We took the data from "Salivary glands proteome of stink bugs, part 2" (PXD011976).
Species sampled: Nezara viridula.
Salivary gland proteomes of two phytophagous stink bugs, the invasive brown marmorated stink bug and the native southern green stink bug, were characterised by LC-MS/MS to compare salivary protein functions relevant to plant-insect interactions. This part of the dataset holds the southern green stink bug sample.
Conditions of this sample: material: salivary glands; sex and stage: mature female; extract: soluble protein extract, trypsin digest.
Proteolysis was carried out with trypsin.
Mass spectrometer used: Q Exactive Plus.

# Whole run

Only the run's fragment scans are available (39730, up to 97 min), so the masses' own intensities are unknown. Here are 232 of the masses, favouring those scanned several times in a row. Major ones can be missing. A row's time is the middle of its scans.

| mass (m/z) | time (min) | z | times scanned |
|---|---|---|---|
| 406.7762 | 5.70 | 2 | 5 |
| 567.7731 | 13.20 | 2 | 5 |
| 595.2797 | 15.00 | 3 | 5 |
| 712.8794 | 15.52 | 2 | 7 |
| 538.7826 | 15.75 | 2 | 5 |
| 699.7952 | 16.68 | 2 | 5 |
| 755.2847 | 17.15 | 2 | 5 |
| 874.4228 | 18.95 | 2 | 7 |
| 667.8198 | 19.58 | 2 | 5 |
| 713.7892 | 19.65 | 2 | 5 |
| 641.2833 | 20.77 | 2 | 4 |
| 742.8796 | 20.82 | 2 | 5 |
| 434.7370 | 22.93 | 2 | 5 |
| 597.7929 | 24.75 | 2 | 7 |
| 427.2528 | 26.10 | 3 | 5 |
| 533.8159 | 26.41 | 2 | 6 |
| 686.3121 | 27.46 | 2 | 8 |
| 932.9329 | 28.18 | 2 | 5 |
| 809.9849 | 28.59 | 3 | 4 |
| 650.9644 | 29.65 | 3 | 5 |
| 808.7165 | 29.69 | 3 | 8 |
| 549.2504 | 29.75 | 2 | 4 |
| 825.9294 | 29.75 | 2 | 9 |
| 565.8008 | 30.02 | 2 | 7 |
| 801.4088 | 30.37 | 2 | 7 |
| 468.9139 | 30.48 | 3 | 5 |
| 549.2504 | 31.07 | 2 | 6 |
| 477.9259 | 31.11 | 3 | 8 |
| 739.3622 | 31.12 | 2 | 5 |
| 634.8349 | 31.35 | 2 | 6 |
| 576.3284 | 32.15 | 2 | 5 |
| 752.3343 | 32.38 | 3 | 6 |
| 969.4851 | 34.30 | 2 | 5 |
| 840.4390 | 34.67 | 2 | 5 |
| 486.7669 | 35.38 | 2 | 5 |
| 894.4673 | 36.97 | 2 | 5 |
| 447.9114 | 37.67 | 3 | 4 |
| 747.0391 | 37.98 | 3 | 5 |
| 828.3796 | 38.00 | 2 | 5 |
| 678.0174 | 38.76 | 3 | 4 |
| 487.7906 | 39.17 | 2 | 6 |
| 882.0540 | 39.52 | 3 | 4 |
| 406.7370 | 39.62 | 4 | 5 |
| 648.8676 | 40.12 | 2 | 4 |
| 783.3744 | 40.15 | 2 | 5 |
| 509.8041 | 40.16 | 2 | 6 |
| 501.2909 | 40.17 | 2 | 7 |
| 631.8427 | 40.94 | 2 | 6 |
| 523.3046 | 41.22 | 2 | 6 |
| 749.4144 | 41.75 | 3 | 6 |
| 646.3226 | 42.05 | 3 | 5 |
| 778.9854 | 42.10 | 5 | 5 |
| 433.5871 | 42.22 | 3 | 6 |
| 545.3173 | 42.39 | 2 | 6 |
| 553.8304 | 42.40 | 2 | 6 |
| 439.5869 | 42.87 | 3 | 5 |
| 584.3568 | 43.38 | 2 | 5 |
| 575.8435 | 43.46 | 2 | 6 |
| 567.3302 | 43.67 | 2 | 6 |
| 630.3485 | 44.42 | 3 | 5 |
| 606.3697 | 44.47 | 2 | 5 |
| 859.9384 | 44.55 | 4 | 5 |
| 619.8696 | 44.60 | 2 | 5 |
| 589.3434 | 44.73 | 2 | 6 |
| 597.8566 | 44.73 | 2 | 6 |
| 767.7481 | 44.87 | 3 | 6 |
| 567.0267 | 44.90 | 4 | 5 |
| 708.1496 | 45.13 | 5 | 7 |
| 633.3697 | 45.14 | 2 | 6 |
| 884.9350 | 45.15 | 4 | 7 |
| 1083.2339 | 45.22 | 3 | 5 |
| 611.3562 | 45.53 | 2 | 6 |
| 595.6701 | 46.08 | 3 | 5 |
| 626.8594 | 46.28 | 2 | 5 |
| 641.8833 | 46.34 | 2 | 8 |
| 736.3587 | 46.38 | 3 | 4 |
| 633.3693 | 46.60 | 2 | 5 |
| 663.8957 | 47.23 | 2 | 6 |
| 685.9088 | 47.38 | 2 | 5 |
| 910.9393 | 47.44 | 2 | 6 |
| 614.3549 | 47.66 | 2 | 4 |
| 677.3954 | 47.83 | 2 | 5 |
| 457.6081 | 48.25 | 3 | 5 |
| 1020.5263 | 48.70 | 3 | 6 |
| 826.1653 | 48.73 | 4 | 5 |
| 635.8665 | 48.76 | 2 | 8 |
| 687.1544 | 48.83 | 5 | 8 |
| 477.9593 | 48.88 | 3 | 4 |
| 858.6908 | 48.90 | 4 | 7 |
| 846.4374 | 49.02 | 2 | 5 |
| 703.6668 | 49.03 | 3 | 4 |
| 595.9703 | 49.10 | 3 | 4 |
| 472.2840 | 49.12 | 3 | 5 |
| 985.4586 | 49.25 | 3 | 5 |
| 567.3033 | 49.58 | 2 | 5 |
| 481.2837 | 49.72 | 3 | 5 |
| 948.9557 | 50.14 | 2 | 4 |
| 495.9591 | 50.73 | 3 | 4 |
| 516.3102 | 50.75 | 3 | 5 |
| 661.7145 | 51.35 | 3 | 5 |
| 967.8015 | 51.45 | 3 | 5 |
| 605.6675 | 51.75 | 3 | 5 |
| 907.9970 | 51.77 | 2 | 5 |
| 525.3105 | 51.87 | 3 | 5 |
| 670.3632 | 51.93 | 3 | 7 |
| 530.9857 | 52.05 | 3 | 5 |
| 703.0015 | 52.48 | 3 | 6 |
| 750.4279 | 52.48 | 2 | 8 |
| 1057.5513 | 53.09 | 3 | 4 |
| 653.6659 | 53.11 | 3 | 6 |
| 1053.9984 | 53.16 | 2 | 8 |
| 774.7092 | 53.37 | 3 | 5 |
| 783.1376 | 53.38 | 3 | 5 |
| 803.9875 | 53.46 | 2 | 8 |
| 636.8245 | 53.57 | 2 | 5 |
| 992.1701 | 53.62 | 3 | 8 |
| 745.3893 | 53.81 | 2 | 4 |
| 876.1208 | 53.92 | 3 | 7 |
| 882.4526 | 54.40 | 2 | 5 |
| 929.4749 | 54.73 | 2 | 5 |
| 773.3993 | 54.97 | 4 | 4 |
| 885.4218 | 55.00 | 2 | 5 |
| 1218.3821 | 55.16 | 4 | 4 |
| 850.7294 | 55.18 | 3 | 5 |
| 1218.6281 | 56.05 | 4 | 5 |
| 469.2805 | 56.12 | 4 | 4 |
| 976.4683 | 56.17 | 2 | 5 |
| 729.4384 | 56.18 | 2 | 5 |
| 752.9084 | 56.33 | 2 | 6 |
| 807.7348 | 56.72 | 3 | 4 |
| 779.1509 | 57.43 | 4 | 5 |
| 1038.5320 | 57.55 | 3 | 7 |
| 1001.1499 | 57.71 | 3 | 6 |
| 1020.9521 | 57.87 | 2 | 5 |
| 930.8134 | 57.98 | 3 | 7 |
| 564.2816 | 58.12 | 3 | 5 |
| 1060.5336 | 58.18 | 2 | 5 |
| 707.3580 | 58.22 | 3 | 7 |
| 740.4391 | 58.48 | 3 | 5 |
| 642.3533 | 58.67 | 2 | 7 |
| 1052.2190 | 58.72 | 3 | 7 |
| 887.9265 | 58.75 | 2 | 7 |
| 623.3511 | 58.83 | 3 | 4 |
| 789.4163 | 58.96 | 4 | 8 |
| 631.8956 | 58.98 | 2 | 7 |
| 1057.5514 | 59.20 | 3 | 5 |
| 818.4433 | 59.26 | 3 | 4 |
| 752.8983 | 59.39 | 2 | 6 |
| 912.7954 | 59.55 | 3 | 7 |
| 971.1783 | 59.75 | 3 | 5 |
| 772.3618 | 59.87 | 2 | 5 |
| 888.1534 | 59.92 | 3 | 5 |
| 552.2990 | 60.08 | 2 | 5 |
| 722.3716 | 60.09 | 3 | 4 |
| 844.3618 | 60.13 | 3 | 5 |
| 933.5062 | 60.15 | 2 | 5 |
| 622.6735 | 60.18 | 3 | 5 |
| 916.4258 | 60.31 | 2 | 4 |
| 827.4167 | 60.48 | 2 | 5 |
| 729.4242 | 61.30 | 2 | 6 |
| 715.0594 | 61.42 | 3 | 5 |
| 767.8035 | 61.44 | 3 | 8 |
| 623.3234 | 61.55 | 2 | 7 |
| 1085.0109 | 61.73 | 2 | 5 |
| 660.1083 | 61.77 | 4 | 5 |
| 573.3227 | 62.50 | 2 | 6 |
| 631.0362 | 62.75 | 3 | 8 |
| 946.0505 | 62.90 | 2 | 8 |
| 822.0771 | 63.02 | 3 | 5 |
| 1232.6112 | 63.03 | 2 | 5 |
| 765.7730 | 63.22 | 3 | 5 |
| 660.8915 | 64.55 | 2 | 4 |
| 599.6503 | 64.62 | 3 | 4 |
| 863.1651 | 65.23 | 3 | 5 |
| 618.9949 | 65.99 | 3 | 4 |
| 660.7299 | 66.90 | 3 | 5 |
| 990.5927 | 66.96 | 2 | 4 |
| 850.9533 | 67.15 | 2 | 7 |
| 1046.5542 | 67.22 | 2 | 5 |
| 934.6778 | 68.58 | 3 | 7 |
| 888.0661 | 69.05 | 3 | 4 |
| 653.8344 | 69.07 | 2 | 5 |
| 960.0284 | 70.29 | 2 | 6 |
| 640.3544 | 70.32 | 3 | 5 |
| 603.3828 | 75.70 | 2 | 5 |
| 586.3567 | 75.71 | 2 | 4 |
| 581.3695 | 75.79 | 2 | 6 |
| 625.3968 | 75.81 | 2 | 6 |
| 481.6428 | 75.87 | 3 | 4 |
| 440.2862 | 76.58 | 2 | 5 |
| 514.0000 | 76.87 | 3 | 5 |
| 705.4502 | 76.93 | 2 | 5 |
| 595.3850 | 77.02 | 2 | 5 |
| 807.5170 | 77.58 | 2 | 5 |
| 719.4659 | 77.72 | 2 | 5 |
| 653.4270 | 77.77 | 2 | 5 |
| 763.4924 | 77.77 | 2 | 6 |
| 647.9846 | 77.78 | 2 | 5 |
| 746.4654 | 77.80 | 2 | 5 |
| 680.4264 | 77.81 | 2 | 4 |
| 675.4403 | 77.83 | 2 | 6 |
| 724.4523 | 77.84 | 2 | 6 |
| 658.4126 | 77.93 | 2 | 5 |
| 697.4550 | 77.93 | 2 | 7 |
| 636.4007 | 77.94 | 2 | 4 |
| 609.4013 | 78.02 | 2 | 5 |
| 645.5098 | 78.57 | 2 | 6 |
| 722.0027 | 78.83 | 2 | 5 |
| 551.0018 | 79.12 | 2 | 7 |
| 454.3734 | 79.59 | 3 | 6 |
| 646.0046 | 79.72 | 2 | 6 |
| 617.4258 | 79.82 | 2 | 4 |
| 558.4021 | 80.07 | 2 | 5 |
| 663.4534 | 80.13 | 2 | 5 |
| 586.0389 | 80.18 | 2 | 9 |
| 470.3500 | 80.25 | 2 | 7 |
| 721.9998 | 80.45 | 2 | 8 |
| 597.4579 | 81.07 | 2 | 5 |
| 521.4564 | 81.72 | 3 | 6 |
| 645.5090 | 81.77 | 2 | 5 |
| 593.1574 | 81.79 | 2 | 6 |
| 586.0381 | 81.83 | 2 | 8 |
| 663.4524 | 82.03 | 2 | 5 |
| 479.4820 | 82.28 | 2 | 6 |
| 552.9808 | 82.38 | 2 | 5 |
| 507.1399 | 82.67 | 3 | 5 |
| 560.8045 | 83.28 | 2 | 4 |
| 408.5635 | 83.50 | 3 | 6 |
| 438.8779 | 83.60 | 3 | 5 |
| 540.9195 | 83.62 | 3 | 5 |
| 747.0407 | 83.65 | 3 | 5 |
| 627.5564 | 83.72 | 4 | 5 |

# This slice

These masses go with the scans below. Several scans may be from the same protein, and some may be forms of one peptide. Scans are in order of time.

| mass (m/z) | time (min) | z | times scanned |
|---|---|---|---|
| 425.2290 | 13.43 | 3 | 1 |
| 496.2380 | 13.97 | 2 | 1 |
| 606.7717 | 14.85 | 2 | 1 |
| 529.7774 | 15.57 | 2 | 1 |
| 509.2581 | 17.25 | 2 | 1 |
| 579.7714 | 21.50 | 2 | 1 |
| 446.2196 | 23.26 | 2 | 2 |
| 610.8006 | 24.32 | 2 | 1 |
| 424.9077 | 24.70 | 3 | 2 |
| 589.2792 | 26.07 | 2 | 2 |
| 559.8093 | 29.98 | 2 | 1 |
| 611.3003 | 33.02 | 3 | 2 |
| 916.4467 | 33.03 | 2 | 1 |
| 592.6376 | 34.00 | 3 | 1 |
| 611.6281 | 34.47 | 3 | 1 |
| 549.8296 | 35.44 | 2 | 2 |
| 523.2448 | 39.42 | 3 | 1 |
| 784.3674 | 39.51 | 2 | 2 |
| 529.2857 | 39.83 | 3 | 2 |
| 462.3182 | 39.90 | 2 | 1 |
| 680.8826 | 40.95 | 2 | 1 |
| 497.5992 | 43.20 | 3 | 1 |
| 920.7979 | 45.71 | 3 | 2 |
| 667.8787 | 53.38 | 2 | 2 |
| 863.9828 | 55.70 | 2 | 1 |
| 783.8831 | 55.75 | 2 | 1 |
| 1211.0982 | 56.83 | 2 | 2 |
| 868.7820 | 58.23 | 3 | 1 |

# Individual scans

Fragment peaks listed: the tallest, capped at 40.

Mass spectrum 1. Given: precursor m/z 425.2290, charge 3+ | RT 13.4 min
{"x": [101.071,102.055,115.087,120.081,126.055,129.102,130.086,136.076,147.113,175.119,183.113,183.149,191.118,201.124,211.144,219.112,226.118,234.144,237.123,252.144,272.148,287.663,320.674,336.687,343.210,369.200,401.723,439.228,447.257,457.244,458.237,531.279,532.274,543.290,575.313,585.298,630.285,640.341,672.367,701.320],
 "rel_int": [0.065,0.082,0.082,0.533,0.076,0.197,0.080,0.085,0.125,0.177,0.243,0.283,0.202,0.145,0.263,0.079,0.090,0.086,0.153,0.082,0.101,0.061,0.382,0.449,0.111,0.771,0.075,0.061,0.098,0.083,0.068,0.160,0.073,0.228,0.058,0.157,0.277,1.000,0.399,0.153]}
Identified fragments: 336.687 -> y6++, 672.367 -> y6, 129.102 -> y1-H2O, 531.279 -> b5, 147.113 -> y1, 447.257 -> y4, 234.144 -> y2, 130.086 -> y1-NH3, 101.071 -> imm(Q), 439.228 -> internal PQNV, 575.313 -> y5
Match: SKDSLAPQNVSK (prob. 99%)
From: tRNA-binding domain-containing protein (NEZAVI_LOCUS10840, A0A9P0MR43)

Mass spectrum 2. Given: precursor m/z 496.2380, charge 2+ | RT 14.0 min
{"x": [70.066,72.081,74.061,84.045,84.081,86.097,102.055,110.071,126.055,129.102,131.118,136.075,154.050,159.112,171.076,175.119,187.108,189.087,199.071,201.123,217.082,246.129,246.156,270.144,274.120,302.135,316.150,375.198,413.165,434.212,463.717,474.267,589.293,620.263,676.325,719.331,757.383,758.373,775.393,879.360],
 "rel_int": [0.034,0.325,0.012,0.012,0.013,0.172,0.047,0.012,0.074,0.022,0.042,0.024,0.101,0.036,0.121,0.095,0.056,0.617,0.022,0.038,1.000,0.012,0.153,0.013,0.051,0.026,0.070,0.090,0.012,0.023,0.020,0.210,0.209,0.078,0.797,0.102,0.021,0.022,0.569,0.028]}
Identified fragments: 217.082 -> b2, 676.325 -> y6, 189.087 -> a2, 775.393 -> y7, 72.081 -> imm(V), 474.267 -> y4, 589.293 -> y5, 246.156 -> y2, 175.119 -> y1, 375.198 -> y3, 316.150 -> b3, 187.108 -> internal VS, 102.055 -> imm(E), 159.112 -> internal VS-CO, 302.135 -> internal VSD, 758.373 -> y7-NH3, 199.071 -> b2-H2O, 757.383 -> y7-H2O, 84.045 -> imm(E-H2O)
Match: SEVSDVEAR (prob. 99%)
From: tRNA-binding domain-containing protein (NEZAVI_LOCUS10840, A0A9P0MR43)

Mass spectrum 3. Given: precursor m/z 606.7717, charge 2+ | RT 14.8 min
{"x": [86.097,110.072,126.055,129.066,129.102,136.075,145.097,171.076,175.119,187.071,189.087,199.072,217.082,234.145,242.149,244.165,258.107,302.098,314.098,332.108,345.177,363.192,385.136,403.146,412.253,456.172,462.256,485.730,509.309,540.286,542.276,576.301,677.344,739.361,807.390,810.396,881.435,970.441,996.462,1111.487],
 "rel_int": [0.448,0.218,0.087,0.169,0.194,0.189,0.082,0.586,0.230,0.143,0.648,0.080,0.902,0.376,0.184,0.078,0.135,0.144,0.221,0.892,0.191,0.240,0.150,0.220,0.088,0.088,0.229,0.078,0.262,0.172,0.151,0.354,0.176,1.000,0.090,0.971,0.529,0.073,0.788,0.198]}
Identified fragments: 739.361 -> y6, 810.396 -> y7, 217.082 -> b2, 332.108 -> b3, 996.462 -> y9, 189.087 -> a2, 881.435 -> y8, 234.145 -> y2, 576.301 -> y5, 462.256 -> y4, 314.098 -> b3-H2O, 403.146 -> b4, 1111.487 -> y10, 129.102 -> y1-H2O, 345.177 -> y3-H2O, 136.075 -> imm(Y), 385.136 -> b4-H2O, 302.098 -> internal DDA, 187.071 -> internal DA, 258.107 -> internal DAA, 456.172 -> b5-H2O, 199.072 -> b2-H2O
Match: TDDAAYNVESK (prob. 99%)
From: tRNA-binding domain-containing protein (NEZAVI_LOCUS10840, A0A9P0MR43)

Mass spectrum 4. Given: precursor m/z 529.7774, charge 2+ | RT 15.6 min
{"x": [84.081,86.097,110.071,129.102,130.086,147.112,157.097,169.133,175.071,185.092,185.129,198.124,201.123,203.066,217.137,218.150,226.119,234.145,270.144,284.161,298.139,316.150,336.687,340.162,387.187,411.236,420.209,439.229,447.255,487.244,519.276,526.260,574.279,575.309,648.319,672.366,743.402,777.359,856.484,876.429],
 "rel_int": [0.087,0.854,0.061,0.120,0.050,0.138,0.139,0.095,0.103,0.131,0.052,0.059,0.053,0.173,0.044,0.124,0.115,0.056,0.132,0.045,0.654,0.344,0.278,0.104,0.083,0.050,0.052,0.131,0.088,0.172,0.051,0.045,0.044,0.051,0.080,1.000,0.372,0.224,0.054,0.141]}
Relative to scan 1, the neutral mass is about 215.12 Da lighter. Shared peaks include that scan's y1, y2, y4, y5, y6 and y6++. Shifted by that mass: scan 1's b5 to 316.150 (b3 here).
Identified fragments: 672.366 -> y6, 86.097 -> imm(L/I), 298.139 -> b3-H2O, 743.402 -> y7, 316.150 -> b3, 336.687 -> y6++, 203.066 -> b2, 147.112 -> y1, 439.229 -> internal PQNV, 129.102 -> y1-H2O, 226.119 -> internal PQ, 340.162 -> internal PQN, 175.071 -> a2, 447.255 -> y4, 84.081 -> imm(K-NH3), 387.187 -> b4, 198.124 -> internal PQ-CO, 234.145 -> y2, 856.484 -> y8, 201.123 -> internal SL, 185.129 -> internal LA, 575.309 -> y5, 130.086 -> y1-NH3, 526.260 -> internal PQNVS
Match: DSLAPQNVSK (prob. 99%)
From: tRNA-binding domain-containing protein (NEZAVI_LOCUS10840, A0A9P0MR43)

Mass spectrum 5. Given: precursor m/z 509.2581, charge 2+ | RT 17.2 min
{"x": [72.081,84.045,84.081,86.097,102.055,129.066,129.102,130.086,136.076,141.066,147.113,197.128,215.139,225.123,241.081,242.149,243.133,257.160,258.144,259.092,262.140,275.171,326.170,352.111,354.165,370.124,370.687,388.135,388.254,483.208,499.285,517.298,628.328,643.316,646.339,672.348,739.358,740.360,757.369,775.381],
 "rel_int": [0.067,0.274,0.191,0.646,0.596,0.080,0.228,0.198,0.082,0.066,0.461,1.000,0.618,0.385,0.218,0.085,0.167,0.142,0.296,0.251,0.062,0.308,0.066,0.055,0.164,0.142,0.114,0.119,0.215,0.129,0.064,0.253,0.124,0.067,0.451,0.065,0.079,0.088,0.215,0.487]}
Identified fragments: 86.097 -> imm(L/I), 215.139 -> a2, 102.055 -> a1, 775.381 -> y6, 147.113 -> y1, 646.339 -> y5, 225.123 -> b2-H2O, 275.171 -> y2, 258.144 -> y2-NH3, 84.045 -> imm(E-H2O), 517.298 -> y4, 259.092 -> internal EE, 129.102 -> y1-H2O, 241.081 -> internal EE-H2O, 388.254 -> y3, 757.369 -> y6-H2O, 130.086 -> y1-NH3, 84.081 -> imm(K-NH3), 243.133 -> b2, 354.165 -> b3-H2O, 257.160 -> y2-H2O, 370.124 -> internal EEE-H2O, 483.208 -> b4-H2O, 628.328 -> y5-H2O, 388.135 -> internal EEE, 242.149 -> internal IQ, 499.285 -> y4-H2O
Match: ELEEEIQK (prob. 99%)
From: tRNA-binding domain-containing protein (NEZAVI_LOCUS10840, A0A9P0MR43)

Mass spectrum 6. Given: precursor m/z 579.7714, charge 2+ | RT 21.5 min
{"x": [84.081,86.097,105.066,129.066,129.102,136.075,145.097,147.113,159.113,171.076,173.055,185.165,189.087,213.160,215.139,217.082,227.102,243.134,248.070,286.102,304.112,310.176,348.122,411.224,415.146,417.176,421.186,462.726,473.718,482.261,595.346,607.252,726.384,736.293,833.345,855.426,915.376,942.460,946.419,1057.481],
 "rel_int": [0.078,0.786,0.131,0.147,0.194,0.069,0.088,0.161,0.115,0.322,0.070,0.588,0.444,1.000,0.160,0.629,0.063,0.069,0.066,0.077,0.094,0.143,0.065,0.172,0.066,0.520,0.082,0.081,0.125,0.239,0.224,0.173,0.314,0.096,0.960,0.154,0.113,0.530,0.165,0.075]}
Identified fragments: 86.097 -> imm(L/I), 217.082 -> b2, 942.460 -> y8, 189.087 -> a2, 726.384 -> y6, 482.261 -> y4, 595.346 -> y5, 129.102 -> y1-H2O, 411.224 -> y3, 147.113 -> y1, 855.426 -> y7, 310.176 -> y2, 304.112 -> b3, 462.726 -> y8-H2O++, 84.081 -> imm(K-NH3), 286.102 -> b3-H2O, 1057.481 -> y9, 136.075 -> imm(Y), 415.146 -> b4-H2O, 348.122 -> internal SEM
Match: TDSEMIATYK (prob. 99%)
From: tRNA-binding domain-containing protein (NEZAVI_LOCUS10840, A0A9P0MR43)
Probably mixed in: VIIPEADC[Carbamidomethyl]NK (2+), giving 213.160 -> b2, 421.186 -> y3, 607.252 -> y5, 736.293 -> y6, 833.345 -> y7

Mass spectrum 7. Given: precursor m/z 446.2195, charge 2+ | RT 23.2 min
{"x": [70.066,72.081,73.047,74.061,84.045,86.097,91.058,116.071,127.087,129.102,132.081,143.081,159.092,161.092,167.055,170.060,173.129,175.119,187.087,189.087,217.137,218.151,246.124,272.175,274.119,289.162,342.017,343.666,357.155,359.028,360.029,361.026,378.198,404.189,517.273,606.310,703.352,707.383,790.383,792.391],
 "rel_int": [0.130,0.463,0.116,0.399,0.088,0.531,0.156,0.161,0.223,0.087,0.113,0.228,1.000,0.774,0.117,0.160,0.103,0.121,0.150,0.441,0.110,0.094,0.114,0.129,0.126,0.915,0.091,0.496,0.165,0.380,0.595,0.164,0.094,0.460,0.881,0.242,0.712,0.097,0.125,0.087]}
Identified fragments: 159.092 -> imm(W), 289.162 -> y2, 517.273 -> y4, 161.092 -> a2, 703.352 -> y5, 86.097 -> imm(L/I), 343.666 -> y5-NH3++, 404.189 -> y3, 189.087 -> b2, 74.061 -> a1, 357.155 -> b3-H2O, 274.119 -> internal SW, 790.383 -> y6, 175.119 -> y1, 246.124 -> internal SW-CO
Match: TSWLDNR (prob. 99%)
From: Peptidyl-prolyl cis-trans isomerase (NEZAVI_LOCUS15172, A0A9P0HTM8)

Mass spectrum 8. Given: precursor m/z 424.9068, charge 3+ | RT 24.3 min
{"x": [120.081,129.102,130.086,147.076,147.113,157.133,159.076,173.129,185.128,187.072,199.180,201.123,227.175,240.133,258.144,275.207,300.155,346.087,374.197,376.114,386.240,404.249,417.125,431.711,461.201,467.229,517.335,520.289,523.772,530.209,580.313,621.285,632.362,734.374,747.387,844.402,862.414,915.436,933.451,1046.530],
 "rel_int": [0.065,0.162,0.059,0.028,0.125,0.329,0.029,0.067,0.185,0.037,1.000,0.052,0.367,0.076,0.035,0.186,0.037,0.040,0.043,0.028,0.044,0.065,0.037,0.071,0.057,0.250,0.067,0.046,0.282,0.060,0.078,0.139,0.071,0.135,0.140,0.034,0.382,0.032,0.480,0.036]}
Identified fragments: 199.180 -> a2, 933.451 -> y8, 862.414 -> y7, 227.175 -> b2, 157.133 -> internal LA-CO, 523.772 -> y9++, 467.229 -> y8++, 275.207 -> y2, 185.128 -> internal LA, 129.102 -> y1-H2O, 747.387 -> y6, 147.113 -> y1, 580.313 -> y10++, 240.133 -> internal EK-H2O, 431.711 -> y7++, 632.362 -> y5, 517.335 -> y4, 404.249 -> y3, 130.086 -> y1-NH3, 386.240 -> y3-H2O, 374.197 -> y6++, 346.087 -> internal DDD, 300.155 -> internal LAD, 187.072 -> internal AD, 417.125 -> internal ADDD, 1046.530 -> y9, 258.144 -> internal EK, 844.402 -> y7-H2O, 915.436 -> y8-H2O, 159.076 -> internal AD-CO
Match: ILLADDDIEKK (prob. 99%)
From: tRNA-binding domain-containing protein (NEZAVI_LOCUS10840, A0A9P0MR43)

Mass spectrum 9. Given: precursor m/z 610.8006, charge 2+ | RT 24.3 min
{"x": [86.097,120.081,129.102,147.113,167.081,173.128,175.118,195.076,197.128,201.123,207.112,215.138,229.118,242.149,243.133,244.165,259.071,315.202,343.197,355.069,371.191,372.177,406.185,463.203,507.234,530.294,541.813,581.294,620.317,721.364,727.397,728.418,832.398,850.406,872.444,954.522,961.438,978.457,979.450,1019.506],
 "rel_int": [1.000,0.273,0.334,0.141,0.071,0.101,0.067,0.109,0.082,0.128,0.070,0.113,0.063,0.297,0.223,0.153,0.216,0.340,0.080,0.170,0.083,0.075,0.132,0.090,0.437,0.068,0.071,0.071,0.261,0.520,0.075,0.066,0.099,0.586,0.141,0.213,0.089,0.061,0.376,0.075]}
Identified fragments: 86.097 -> imm(L/I), 850.406 -> y7, 721.364 -> y6, 507.234 -> y4, 979.450 -> y8, 242.149 -> b3, 620.317 -> y5, 243.133 -> internal LE, 406.185 -> y3, 215.138 -> internal TI, 832.398 -> y7-H2O, 961.438 -> y8-H2O, 371.191 -> b4, 197.128 -> internal TI-H2O, 343.197 -> a4, 372.177 -> internal LEE, 175.118 -> y1
Match: GALEETITC[Carbamidomethyl]AR (prob. 99%)
From: MICOS complex subunit (NEZAVI_LOCUS11939, A0A9P0MU00)

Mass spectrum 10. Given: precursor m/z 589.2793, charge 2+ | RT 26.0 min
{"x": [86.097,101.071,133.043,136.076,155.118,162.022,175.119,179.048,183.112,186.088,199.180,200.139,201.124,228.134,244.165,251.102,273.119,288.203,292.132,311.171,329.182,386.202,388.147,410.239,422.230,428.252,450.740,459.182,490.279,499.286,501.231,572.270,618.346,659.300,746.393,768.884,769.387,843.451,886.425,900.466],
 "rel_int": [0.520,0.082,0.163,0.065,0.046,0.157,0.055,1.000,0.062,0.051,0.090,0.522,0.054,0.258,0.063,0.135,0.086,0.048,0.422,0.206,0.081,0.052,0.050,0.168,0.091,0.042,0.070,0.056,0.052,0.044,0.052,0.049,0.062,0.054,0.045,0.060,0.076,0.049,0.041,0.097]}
Identified fragments: 179.048 -> y1, 200.139 -> a2, 86.097 -> imm(L/I), 292.132 -> y2, 228.134 -> b2, 311.171 -> b3-H2O, 410.239 -> b4-H2O, 133.043 -> imm(C(cam)), 273.119 -> internal SGQ, 101.071 -> imm(Q), 329.182 -> b3, 183.112 -> internal TV-H2O, 201.124 -> internal TV, 386.202 -> internal SGQL, 186.088 -> internal GQ, 388.147 -> internal DSGQ, 499.286 -> b5, 428.252 -> b4, 886.425 -> b9
Match: NITVADSGQLC[Carbamidomethyl] (prob. 99%)
From: Peptidyl-prolyl cis-trans isomerase (NEZAVI_LOCUS15172, A0A9P0HTM8)

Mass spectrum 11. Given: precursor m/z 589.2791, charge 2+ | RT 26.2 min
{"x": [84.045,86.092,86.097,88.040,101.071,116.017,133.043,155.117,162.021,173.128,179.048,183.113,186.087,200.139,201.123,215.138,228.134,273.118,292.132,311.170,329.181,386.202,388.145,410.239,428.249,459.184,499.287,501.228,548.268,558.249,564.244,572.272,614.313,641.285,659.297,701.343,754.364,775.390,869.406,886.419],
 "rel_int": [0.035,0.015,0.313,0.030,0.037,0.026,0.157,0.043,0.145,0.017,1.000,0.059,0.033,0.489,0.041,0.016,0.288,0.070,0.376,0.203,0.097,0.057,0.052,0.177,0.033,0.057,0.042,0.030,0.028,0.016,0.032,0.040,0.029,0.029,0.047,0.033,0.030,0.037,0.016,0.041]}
The same precursor as scan 10 and at about the same time. The peaks in common include that scan's b2, b3, b4, b5, b9, y1 and y2.
Identified fragments: 179.048 -> y1, 200.139 -> a2, 292.132 -> y2, 86.097 -> imm(L/I), 228.134 -> b2, 311.170 -> b3-H2O, 410.239 -> b4-H2O, 133.043 -> imm(C(cam)), 329.181 -> b3, 273.118 -> internal SGQ, 183.113 -> internal TV-H2O, 386.202 -> internal SGQL, 388.145 -> internal DSGQ, 499.287 -> b5, 886.419 -> b9, 201.123 -> internal TV, 101.071 -> imm(Q), 84.045 -> imm(Q-NH3), 186.087 -> internal GQ, 701.343 -> b7, 428.249 -> b4, 564.244 -> y5, 88.040 -> imm(D), 614.313 -> b6, 173.128 -> internal TV-CO, 215.138 -> internal IT
Match: NITVADSGQLC[Carbamidomethyl] (prob. 99%)
From: Peptidyl-prolyl cis-trans isomerase (NEZAVI_LOCUS15172, A0A9P0HTM8)

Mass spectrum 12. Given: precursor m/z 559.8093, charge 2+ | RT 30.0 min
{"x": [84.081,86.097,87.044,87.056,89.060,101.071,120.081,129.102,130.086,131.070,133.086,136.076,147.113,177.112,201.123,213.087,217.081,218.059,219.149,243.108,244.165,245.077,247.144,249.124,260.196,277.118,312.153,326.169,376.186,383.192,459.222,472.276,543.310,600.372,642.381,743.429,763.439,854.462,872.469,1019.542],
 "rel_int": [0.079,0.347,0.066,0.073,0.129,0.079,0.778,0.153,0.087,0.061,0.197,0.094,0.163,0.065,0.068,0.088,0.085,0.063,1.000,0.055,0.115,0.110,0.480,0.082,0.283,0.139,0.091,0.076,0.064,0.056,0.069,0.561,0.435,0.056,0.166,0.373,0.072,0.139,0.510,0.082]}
Identified fragments: 219.149 -> a2, 120.081 -> imm(F), 472.276 -> y4, 872.469 -> y8, 247.144 -> b2, 543.310 -> y5, 743.429 -> y7, 86.097 -> imm(L/I), 260.196 -> y2, 642.381 -> y6, 147.113 -> y1, 129.102 -> y1-H2O, 277.118 -> internal FE, 854.462 -> y8-H2O, 213.087 -> internal PD, 130.086 -> y1-NH3, 1019.542 -> y9, 249.124 -> internal FE-CO, 84.081 -> imm(K-NH3), 326.169 -> internal PDL, 459.222 -> b4-H2O, 201.123 -> internal TV, 376.186 -> b3, 383.192 -> internal VAPD
Match: VFETVAPDLK (prob. 99%)
From: tRNA-binding domain-containing protein (NEZAVI_LOCUS10840, A0A9P0MR43)

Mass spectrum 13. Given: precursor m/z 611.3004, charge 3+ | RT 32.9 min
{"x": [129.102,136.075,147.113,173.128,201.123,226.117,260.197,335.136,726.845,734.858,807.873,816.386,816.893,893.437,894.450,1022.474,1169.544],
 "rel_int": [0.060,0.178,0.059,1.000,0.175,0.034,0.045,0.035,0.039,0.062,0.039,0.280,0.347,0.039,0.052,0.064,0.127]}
Identified fragments: 173.128 -> a2, 816.893 -> y13++ isotope, 816.386 -> y13++, 136.075 -> imm(Y), 201.123 -> b2, 1169.544 -> y9, 1022.474 -> y8, 734.858 -> y12++, 129.102 -> y1-H2O, 147.113 -> y1, 260.197 -> y2, 893.437 -> y7, 807.873 -> y13-NH3++, 335.136 -> internal YGN
Match: SIYGNKFEDENFQLK (prob. 99%)
From: Peptidyl-prolyl cis-trans isomerase (NEZAVI_LOCUS15172, A0A9P0HTM8)

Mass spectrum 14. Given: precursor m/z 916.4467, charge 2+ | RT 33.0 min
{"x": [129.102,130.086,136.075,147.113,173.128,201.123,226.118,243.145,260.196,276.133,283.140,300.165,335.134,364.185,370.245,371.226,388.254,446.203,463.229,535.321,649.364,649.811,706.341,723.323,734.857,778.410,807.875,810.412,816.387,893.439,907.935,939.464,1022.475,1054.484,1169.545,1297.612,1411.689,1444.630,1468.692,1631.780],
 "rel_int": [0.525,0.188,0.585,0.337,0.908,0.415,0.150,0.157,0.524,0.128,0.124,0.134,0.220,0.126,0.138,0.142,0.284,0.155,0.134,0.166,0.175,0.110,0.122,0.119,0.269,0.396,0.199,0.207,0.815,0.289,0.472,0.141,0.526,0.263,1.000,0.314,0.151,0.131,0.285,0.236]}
The same neutral mass as scan 13, at another charge and at about the same time. Recurring here: that scan's b2, y1, y2, y7, y8, y9, y12++ and y13++.
Identified fragments: 1169.545 -> y9, 173.128 -> a2, 816.387 -> y13++, 136.075 -> imm(Y), 1022.475 -> y8, 129.102 -> y1-H2O, 260.196 -> y2, 907.935 -> precursor-NH3++, 201.123 -> b2, 778.410 -> y6, 147.113 -> y1, 893.439 -> y7, 1468.692 -> y12, 388.254 -> y3, 734.857 -> y12++, 1054.484 -> b9, 1631.780 -> y13, 335.134 -> internal YGN, 810.412 -> b7, 807.875 -> y13-NH3++, 130.086 -> y1-NH3, 649.364 -> y5, 535.321 -> y4, 243.145 -> internal NK, 1411.689 -> y11, 371.226 -> y3-NH3, 939.464 -> b8, 370.245 -> y3-H2O, 300.165 -> internal GNK, 463.229 -> internal YGNK, 1444.630 -> b12, 276.133 -> internal FQ, 364.185 -> b3, 706.341 -> y11++
Match: SIYGNKFEDENFQLK (prob. 99%)
From: Peptidyl-prolyl cis-trans isomerase (NEZAVI_LOCUS15172, A0A9P0HTM8)

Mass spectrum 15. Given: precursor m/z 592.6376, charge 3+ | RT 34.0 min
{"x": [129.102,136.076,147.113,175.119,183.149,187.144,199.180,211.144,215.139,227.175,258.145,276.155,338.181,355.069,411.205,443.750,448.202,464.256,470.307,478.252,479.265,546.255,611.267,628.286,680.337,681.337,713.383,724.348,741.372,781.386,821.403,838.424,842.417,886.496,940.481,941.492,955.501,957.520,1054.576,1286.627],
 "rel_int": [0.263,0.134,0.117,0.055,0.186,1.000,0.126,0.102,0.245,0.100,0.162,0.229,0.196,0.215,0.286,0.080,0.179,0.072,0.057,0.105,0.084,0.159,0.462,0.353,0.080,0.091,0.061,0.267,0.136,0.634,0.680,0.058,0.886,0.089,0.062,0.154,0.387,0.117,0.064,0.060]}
Identified fragments: 187.144 -> a2, 842.417 -> b7, 821.403 -> y7, 781.386 -> y13++, 611.267 -> y5, 955.501 -> b8, 411.205 -> y7++, 724.348 -> y6, 129.102 -> y1-H2O, 215.139 -> b2, 276.155 -> y2, 183.149 -> internal LP-CO, 448.202 -> y4, 258.145 -> y2-H2O, 546.255 -> internal PLYGD, 136.076 -> imm(Y), 147.113 -> y1, 478.252 -> b8++, 211.144 -> internal LP, 470.307 -> b4
Match: TLVRPC[Carbamidomethyl]DLPLYGDEK (prob. 99%)
From: MICOS complex subunit (NEZAVI_LOCUS11939, A0A9P0MU00)

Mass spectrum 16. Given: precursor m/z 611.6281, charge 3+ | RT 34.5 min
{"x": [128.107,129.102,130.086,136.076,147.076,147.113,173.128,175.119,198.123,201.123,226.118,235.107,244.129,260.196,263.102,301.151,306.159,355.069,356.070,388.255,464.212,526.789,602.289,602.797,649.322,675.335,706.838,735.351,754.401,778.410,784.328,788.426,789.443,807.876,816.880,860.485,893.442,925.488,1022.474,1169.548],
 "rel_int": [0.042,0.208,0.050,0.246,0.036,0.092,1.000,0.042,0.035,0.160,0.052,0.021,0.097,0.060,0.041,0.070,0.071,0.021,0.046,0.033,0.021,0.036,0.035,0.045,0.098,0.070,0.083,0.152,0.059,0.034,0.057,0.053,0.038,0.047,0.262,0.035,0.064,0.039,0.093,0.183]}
Relative to scan 13, the neutral mass is about 0.98 Da heavier. Recurring here: that scan's b2, y1, y2, y7, y8 and y9. Shifted by that mass, divided by the ion's charge: scan 13's y12++ to 735.351, y13++ to 816.880.
Identified fragments: 173.128 -> a2, 816.880 -> y13++, 136.076 -> imm(Y), 129.102 -> y1-H2O, 1169.548 -> y9, 201.123 -> b2, 735.351 -> y12++, 649.322 -> y10++, 244.129 -> internal N[Deamidated]K, 1022.474 -> y8, 147.113 -> y1, 706.838 -> y11++, 301.151 -> internal GN[Deamidated]K, 893.442 -> y7, 260.196 -> y2, 130.086 -> y1-NH3, 807.876 -> y13-H2O++, 778.410 -> y6, 388.255 -> y3, 464.212 -> internal YGN[Deamidated]K
Match: SIYGN[Deamidated]KFEDENFQLK (prob. 99%)
From: Peptidyl-prolyl cis-trans isomerase (NEZAVI_LOCUS15172, A0A9P0HTM8)

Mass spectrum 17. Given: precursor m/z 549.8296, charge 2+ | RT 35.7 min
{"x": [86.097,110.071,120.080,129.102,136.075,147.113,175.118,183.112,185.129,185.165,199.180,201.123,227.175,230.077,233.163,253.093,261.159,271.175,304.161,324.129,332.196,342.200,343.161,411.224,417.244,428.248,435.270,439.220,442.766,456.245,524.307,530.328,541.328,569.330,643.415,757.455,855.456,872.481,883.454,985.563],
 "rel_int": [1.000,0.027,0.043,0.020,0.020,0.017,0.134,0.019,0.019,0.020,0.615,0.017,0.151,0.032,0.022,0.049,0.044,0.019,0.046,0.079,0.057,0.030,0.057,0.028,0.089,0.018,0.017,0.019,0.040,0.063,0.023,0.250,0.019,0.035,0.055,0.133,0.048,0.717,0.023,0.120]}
Identified fragments: 86.097 -> imm(L/I), 872.481 -> y7, 199.180 -> a2, 530.328 -> y4, 227.175 -> b2, 175.118 -> y1, 757.455 -> y6, 985.563 -> y8, 417.244 -> y3, 456.245 -> b4, 343.161 -> internal IDN, 643.415 -> y5, 855.456 -> y7-NH3, 304.161 -> y2, 569.330 -> b5, 230.077 -> internal DN, 342.200 -> b3, 439.220 -> b4-NH3, 428.248 -> a4
Match: IIDNILIER (prob. 99%)
From: tRNA-binding domain-containing protein (NEZAVI_LOCUS10840, A0A9P0MR43)

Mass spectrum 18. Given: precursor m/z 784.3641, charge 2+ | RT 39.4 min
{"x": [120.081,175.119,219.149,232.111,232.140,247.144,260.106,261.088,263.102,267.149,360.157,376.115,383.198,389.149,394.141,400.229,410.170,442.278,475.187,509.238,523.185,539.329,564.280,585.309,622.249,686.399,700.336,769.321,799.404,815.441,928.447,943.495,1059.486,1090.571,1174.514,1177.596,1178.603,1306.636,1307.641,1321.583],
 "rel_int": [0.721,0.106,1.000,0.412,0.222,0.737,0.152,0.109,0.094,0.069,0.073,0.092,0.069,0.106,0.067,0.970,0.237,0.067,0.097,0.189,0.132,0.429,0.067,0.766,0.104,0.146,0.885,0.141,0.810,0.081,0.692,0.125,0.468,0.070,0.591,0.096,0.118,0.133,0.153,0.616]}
Identified fragments: 219.149 -> a2, 400.229 -> y4, 700.336 -> y7, 799.404 -> y8, 585.309 -> y6, 247.144 -> b2, 120.081 -> imm(F), 928.447 -> y9, 1321.583 -> y12, 1174.514 -> y11, 1059.486 -> y10, 410.170 -> internal FFD, 232.140 -> y2, 509.238 -> b4, 769.321 -> b6, 523.185 -> internal FDME, 261.088 -> internal ME, 175.119 -> y1, 475.187 -> internal DMEV, 263.102 -> internal FD, 376.115 -> internal DME, 360.157 -> internal MEV, 394.141 -> internal FDM
Match: VFFDMEVDGQPAGR (prob. 99%)
From: Peptidyl-prolyl cis-trans isomerase (NEZAVI_LOCUS15172, A0A9P0HTM8)

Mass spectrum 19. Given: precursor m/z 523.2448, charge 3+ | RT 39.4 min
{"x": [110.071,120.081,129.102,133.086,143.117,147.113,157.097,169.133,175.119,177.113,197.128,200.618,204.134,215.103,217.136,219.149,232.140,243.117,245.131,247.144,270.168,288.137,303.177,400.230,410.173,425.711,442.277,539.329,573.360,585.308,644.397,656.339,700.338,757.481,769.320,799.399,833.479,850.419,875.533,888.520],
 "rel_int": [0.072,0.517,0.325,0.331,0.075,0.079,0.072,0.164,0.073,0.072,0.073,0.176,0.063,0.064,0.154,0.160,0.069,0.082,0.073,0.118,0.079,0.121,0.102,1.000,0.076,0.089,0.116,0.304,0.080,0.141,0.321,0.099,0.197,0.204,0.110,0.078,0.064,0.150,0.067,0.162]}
The same neutral mass as scan 18, at another charge and at about the same time. The peaks in common include that scan's b2, b6, y1, y2, y4, y6, y7 and y8.
Identified fragments: 400.230 -> y4, 120.081 -> imm(F), 700.338 -> y7, 200.618 -> y4++, 219.149 -> a2, 585.308 -> y6, 247.144 -> b2, 769.320 -> b6, 303.177 -> y3, 799.399 -> y8, 410.173 -> internal FFD, 175.119 -> y1, 232.140 -> y2, 215.103 -> internal VD
Match: VFFDMEVDGQPAGR (prob. 99%)
From: Peptidyl-prolyl cis-trans isomerase (NEZAVI_LOCUS15172, A0A9P0HTM8)
Probably mixed in: GVMLAVDVIK (2+), giving 147.113 -> y1, 157.097 -> b2, 288.137 -> b3, 573.360 -> y5, 644.397 -> y6, 757.481 -> y7, 888.520 -> y8

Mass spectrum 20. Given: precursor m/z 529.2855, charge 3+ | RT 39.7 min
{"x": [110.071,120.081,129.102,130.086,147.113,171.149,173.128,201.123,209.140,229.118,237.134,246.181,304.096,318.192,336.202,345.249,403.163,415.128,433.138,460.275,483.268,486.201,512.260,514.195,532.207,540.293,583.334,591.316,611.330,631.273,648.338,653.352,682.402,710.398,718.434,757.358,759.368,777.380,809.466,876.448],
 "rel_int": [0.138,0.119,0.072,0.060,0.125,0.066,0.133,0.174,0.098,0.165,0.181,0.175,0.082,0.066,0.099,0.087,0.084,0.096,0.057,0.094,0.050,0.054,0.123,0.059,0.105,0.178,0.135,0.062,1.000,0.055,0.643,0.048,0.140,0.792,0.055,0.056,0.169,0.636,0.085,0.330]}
Identified fragments: 611.330 -> b6, 710.398 -> b7, 648.338 -> y6, 777.380 -> y7, 876.448 -> y8, 237.134 -> b2, 540.293 -> b5, 246.181 -> y2, 201.123 -> internal VE-CO, 759.368 -> y7-H2O, 229.118 -> internal VE, 682.402 -> a7, 110.071 -> imm(H), 583.334 -> a6, 173.128 -> y3++, 147.113 -> y1, 120.081 -> imm(F), 336.202 -> b3, 209.140 -> a2, 460.275 -> y4, 345.249 -> y3, 809.466 -> b8, 403.163 -> internal GMDV, 304.096 -> internal GMD, 129.102 -> y1-H2O, 318.192 -> b3-H2O, 591.316 -> y5, 130.086 -> y1-NH3, 433.138 -> internal EGMD, 483.268 -> b4
Match: HVVFGAVVEGMDVVK (prob. 99%)
From: Peptidyl-prolyl cis-trans isomerase (NEZAVI_LOCUS15172, A0A9P0HTM8)

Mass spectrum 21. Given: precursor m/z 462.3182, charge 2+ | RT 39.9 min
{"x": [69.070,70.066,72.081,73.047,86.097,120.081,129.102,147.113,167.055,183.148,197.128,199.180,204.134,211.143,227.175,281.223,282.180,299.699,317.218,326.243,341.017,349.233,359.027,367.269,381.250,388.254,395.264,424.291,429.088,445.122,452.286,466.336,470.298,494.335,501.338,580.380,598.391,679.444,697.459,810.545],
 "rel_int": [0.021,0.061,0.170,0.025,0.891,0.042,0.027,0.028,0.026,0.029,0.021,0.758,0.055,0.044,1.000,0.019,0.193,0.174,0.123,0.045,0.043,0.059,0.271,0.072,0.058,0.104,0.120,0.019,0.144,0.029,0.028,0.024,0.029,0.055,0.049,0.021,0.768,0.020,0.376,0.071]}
Identified fragments: 227.175 -> b2, 86.097 -> imm(L/I), 598.391 -> y6, 199.180 -> a2, 697.459 -> y7, 282.180 -> internal PLA, 299.699 -> y6++, 72.081 -> imm(V), 317.218 -> y3, 395.264 -> internal PLAI, 388.254 -> y4, 810.545 -> y8, 70.066 -> imm(P), 349.233 -> y7++, 381.250 -> internal VPLA, 204.134 -> y2, 501.338 -> y5, 326.243 -> b3, 211.143 -> internal PL, 183.148 -> internal PL-CO, 147.113 -> y1, 452.286 -> internal PLAIG, 129.102 -> y1-H2O, 197.128 -> internal VP
Match: ILVPLAIGK (prob. 99%)
From: Sugar phosphate transporter domain-containing protein (NEZAVI_LOCUS6718, A0A9P0MMV4)

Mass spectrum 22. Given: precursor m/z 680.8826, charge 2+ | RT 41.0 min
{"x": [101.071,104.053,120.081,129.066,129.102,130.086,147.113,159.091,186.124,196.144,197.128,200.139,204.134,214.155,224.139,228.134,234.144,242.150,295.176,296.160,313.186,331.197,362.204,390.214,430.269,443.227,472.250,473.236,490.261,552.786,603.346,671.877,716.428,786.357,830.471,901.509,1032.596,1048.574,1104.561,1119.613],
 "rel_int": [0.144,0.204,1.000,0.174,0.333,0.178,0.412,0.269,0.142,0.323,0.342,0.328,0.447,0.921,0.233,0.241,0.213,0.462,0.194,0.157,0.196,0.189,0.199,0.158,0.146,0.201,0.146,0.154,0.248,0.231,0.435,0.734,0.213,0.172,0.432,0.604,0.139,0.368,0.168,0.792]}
Identified fragments: 120.081 -> imm(F), 214.155 -> a2, 1119.613 -> y10, 671.877 -> precursor-H2O++, 901.509 -> y8, 242.150 -> b2, 603.346 -> y5, 830.471 -> y7, 147.113 -> y1, 1048.574 -> y9, 129.102 -> y1-H2O, 200.139 -> internal NI-CO, 490.261 -> y4, 228.134 -> internal NI, 224.139 -> b2-H2O, 716.428 -> y6, 234.144 -> y2, 443.227 -> b4-NH3, 362.204 -> y3, 313.186 -> b3, 295.176 -> b3-H2O, 130.086 -> y1-NH3, 296.160 -> b3-NH3, 473.236 -> y4-NH3, 472.250 -> y4-H2O, 101.071 -> a1
Match: QIAFANILQQSK (prob. 99%)
From: tRNA-binding domain-containing protein (NEZAVI_LOCUS10840, A0A9P0MR43)

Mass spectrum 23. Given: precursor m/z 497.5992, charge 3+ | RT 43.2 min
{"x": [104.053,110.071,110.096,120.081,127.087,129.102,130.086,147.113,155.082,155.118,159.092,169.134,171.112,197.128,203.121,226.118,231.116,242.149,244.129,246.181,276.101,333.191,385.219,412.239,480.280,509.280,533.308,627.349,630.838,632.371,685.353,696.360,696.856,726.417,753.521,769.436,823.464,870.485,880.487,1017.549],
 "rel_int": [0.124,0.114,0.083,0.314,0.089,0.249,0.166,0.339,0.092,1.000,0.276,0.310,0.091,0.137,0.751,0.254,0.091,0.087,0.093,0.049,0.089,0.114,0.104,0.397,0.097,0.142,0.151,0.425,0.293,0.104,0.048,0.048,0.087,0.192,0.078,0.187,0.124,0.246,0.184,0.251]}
Identified fragments: 203.121 -> a2, 147.113 -> y1, 120.081 -> imm(F), 630.838 -> y11++, 159.092 -> imm(W), 226.118 -> internal GSV-H2O, 1017.549 -> y8, 129.102 -> y1-H2O, 870.485 -> y7, 769.436 -> y6, 130.086 -> y1-NH3, 533.308 -> y4, 509.280 -> y8++, 104.053 -> imm(M), 110.071 -> imm(H), 333.191 -> y2, 385.219 -> y6++, 632.371 -> y5, 244.129 -> internal GSV, 231.116 -> b2, 276.101 -> internal MGS, 696.360 -> y12++
Match: VMGSVFTHVSLWK (prob. 99%)
From: Sugar phosphate transporter domain-containing protein (NEZAVI_LOCUS6718, A0A9P0MMV4)

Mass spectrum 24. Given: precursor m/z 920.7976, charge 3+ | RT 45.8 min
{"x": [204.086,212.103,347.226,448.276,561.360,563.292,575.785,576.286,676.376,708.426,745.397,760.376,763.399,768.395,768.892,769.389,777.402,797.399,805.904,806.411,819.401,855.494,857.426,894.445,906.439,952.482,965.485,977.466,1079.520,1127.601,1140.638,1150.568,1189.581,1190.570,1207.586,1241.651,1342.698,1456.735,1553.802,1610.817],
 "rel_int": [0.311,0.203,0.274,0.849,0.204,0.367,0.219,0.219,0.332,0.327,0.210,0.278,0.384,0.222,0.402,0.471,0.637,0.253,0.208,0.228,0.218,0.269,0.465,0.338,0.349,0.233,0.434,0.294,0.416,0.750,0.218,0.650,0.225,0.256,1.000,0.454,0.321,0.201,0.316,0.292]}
Identified fragments: 1207.586 -> b13, 448.276 -> y4, 1127.601 -> y10, 1150.568 -> b12, 777.402 -> y14++, 769.389 -> y14-NH3++ isotope, 1241.651 -> y11, 965.485 -> b10, 1079.520 -> b11, 768.892 -> y14-NH3++, 763.399 -> b8, 563.292 -> b6, 894.445 -> b9, 676.376 -> b7, 708.426 -> y6, 1342.698 -> y12, 1553.802 -> y14, 1610.817 -> y15, 760.376 -> b16++, 347.226 -> y3, 855.494 -> y7, 1190.570 -> b13-NH3, 797.399 -> y15-NH3++, 806.411 -> y15++ isotope, 1189.581 -> b13-H2O, 768.395 -> y14-H2O++, 576.286 -> b12++ isotope, 575.785 -> b12++, 745.397 -> b8-H2O, 805.904 -> y15++, 561.360 -> y5, 212.103 -> internal PN, 1456.735 -> y13
Match: HTGPGILSMANAGPNTNGSQFFITTVK (prob. 99%)
From: Peptidyl-prolyl cis-trans isomerase (NEZAVI_LOCUS15172, A0A9P0HTM8)

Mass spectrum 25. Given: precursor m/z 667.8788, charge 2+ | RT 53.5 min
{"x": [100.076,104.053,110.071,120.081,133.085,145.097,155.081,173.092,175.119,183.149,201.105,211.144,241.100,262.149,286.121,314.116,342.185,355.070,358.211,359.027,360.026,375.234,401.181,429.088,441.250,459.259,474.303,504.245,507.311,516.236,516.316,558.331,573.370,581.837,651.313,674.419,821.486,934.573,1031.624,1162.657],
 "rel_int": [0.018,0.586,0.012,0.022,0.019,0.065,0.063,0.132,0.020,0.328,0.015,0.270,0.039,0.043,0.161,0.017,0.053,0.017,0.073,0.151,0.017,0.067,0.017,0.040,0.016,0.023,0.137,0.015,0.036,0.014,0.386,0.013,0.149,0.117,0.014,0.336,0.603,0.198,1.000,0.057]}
Identified fragments: 1031.624 -> y9, 821.486 -> y7, 104.053 -> imm(M), 516.316 -> y9++, 674.419 -> y6, 183.149 -> internal PL-CO, 211.144 -> internal PL, 934.573 -> y8, 286.121 -> b3-H2O, 573.370 -> y5, 474.303 -> y4, 173.092 -> b2, 581.837 -> y10++, 358.211 -> y3-NH3, 375.234 -> y3, 145.097 -> a2, 155.081 -> b2-H2O, 1162.657 -> y10, 342.185 -> internal MPL, 262.149 -> y2, 507.311 -> y9-H2O++, 459.259 -> internal PLFT, 120.081 -> imm(F), 175.119 -> y1, 401.181 -> b4, 558.331 -> internal PLFTV
Match: ATMPLFTVVLSR (prob. 99%)
From: Sugar phosphate transporter domain-containing protein (NEZAVI_LOCUS6718, A0A9P0MMV4)

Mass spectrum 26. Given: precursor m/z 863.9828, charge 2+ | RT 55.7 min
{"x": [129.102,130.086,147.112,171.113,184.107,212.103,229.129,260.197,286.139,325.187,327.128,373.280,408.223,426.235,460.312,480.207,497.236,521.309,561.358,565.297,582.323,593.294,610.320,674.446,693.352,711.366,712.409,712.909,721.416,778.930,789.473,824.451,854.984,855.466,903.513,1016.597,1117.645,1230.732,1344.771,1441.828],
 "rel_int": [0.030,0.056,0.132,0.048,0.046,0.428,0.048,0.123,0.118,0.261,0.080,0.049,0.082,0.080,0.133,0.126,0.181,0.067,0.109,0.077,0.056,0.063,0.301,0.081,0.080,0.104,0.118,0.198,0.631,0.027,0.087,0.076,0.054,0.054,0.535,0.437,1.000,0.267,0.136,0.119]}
Identified fragments: none made
Match: no peptide assigned

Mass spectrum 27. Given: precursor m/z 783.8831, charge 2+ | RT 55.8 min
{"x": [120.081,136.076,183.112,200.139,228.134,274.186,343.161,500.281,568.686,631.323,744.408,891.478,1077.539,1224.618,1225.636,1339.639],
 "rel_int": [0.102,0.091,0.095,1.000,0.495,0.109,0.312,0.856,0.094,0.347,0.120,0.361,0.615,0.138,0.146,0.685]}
Identified fragments: 200.139 -> a2, 500.281 -> y4, 1339.639 -> y11, 1077.539 -> y9, 228.134 -> b2, 891.478 -> y7, 631.323 -> y5, 343.161 -> b3, 1224.618 -> y10, 744.408 -> y6, 274.186 -> y2, 120.081 -> imm(F)
Match: NIDFGEFLMPEVR (prob. 99%)
From: Ubiquitin carboxyl-terminal hydrolase 39 (NEZAVI_LOCUS14247, A0A9P0HQF6)

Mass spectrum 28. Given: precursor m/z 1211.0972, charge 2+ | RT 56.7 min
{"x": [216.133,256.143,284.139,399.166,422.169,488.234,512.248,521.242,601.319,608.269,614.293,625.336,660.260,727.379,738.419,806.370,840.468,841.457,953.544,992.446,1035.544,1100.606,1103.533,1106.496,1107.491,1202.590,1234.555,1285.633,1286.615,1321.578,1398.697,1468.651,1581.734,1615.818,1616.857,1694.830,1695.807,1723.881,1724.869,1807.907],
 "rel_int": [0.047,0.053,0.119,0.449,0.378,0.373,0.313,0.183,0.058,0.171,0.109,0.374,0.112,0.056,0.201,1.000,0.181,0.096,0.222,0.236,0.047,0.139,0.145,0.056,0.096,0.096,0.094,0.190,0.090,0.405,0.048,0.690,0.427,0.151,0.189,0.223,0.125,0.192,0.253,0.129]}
Identified fragments: none made
Match: unknown

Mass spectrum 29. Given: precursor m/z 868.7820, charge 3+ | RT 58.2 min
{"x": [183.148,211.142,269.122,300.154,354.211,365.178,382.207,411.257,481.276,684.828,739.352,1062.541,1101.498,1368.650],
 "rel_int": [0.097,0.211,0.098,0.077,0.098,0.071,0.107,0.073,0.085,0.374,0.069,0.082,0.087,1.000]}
Identified fragments: 1368.650 -> y12, 684.828 -> y12++, 211.142 -> internal PL, 382.207 -> b4, 269.122 -> b3, 354.211 -> a4, 183.148 -> internal PL-CO, 1101.498 -> y9, 481.276 -> b5, 1062.541 -> y19++, 300.154 -> internal LEG, 411.257 -> internal PLVT, 365.178 -> b4-NH3
Match: GNPLVTLEGIEIPGLNELDVSHC[Carbamidomethyl]K (prob. 60%)
From: Uncharacterized protein (NEZAVI_LOCUS9519, A0A9P0HED2), if the peptide is right

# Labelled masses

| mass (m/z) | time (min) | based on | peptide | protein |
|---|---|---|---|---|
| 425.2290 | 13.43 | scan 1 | SKDSLAPQNVSK | tRNA-binding domain-containing protein (A0A9P0MR43) |
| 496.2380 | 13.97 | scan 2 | SEVSDVEAR | tRNA-binding domain-containing protein (A0A9P0MR43) |
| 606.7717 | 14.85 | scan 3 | TDDAAYNVESK | tRNA-binding domain-containing protein (A0A9P0MR43) |
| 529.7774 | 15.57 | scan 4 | DSLAPQNVSK | tRNA-binding domain-containing protein (A0A9P0MR43) |
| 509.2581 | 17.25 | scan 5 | ELEEEIQK | tRNA-binding domain-containing protein (A0A9P0MR43) |
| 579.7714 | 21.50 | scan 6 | TDSEMIATYK | tRNA-binding domain-containing protein (A0A9P0MR43) |
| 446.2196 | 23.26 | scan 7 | TSWLDNR | Peptidyl-prolyl cis-trans isomerase (A0A9P0HTM8) |
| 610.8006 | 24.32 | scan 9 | GALEETITC[Carbamidomethyl]AR | MICOS complex subunit (A0A9P0MU00) |
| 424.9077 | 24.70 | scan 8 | ILLADDDIEKK | tRNA-binding domain-containing protein (A0A9P0MR43) |
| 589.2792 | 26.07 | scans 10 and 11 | NITVADSGQLC[Carbamidomethyl] | Peptidyl-prolyl cis-trans isomerase (A0A9P0HTM8) |
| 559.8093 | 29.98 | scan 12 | VFETVAPDLK | tRNA-binding domain-containing protein (A0A9P0MR43) |
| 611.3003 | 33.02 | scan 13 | SIYGNKFEDENFQLK | Peptidyl-prolyl cis-trans isomerase (A0A9P0HTM8) |
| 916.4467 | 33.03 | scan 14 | SIYGNKFEDENFQLK | Peptidyl-prolyl cis-trans isomerase (A0A9P0HTM8) |
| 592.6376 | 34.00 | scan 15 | TLVRPC[Carbamidomethyl]DLPLYGDEK | MICOS complex subunit (A0A9P0MU00) |
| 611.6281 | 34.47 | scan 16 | SIYGN[Deamidated]KFEDENFQLK | Peptidyl-prolyl cis-trans isomerase (A0A9P0HTM8) |
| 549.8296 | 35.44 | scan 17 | IIDNILIER | tRNA-binding domain-containing protein (A0A9P0MR43) |
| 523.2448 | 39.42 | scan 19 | VFFDMEVDGQPAGR | Peptidyl-prolyl cis-trans isomerase (A0A9P0HTM8) |
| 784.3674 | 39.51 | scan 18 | VFFDMEVDGQPAGR | Peptidyl-prolyl cis-trans isomerase (A0A9P0HTM8) |
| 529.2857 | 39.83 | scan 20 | HVVFGAVVEGMDVVK | Peptidyl-prolyl cis-trans isomerase (A0A9P0HTM8) |
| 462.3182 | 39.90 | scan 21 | ILVPLAIGK | Sugar phosphate transporter domain-containing protein (A0A9P0MMV4) |
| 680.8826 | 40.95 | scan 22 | QIAFANILQQSK | tRNA-binding domain-containing protein (A0A9P0MR43) |
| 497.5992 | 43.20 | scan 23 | VMGSVFTHVSLWK | Sugar phosphate transporter domain-containing protein (A0A9P0MMV4) |
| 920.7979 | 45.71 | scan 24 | HTGPGILSMANAGPNTNGSQFFITTVK | Peptidyl-prolyl cis-trans isomerase (A0A9P0HTM8) |
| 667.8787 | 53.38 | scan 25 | ATMPLFTVVLSR | Sugar phosphate transporter domain-containing protein (A0A9P0MMV4) |
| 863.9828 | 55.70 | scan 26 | unassigned | - |
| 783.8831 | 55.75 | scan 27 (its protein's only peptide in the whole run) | NIDFGEFLMPEVR | Ubiquitin carboxyl-terminal hydrolase 39 (A0A9P0HQF6) (rests on one peptide) |
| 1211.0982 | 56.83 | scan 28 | unassigned | - |
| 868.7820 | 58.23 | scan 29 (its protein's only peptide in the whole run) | GNPLVTLEGIEIPGLNELDVSHC[Carbamidomethyl]K (uncertain) | Uncharacterized protein (A0A9P0HED2), if the peptide is right (rests on one peptide) |

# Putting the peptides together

- Scans 1, 2, 3, 4, 5, 6, 8, 12, 17 and 22: 10 peptides of tRNA-binding domain-containing protein (NEZAVI_LOCUS10840, A0A9P0MR43). These scans cover residues 42-52, 58-75, 82-89, 105-116, 132-154 and 306-325 of its 348 residues.
- Scans 7, 10, 11, 13, 14, 16, 18, 19, 20 and 24: 6 peptides of Peptidyl-prolyl cis-trans isomerase (NEZAVI_LOCUS15172, A0A9P0HTM8). These scans cover residues 48-61, 119-182 and 197-207 of its 207 residues.
- Scans 9 and 15: 2 peptides of MICOS complex subunit (NEZAVI_LOCUS11939, A0A9P0MU00). These scans cover residues 43-57 and 76-86 of its 264 residues.
- Scans 21, 23 and 25: 3 peptides of Sugar phosphate transporter domain-containing protein (NEZAVI_LOCUS6718, A0A9P0MMV4). These scans cover residues 79-100 and 111-122 of its 334 residues.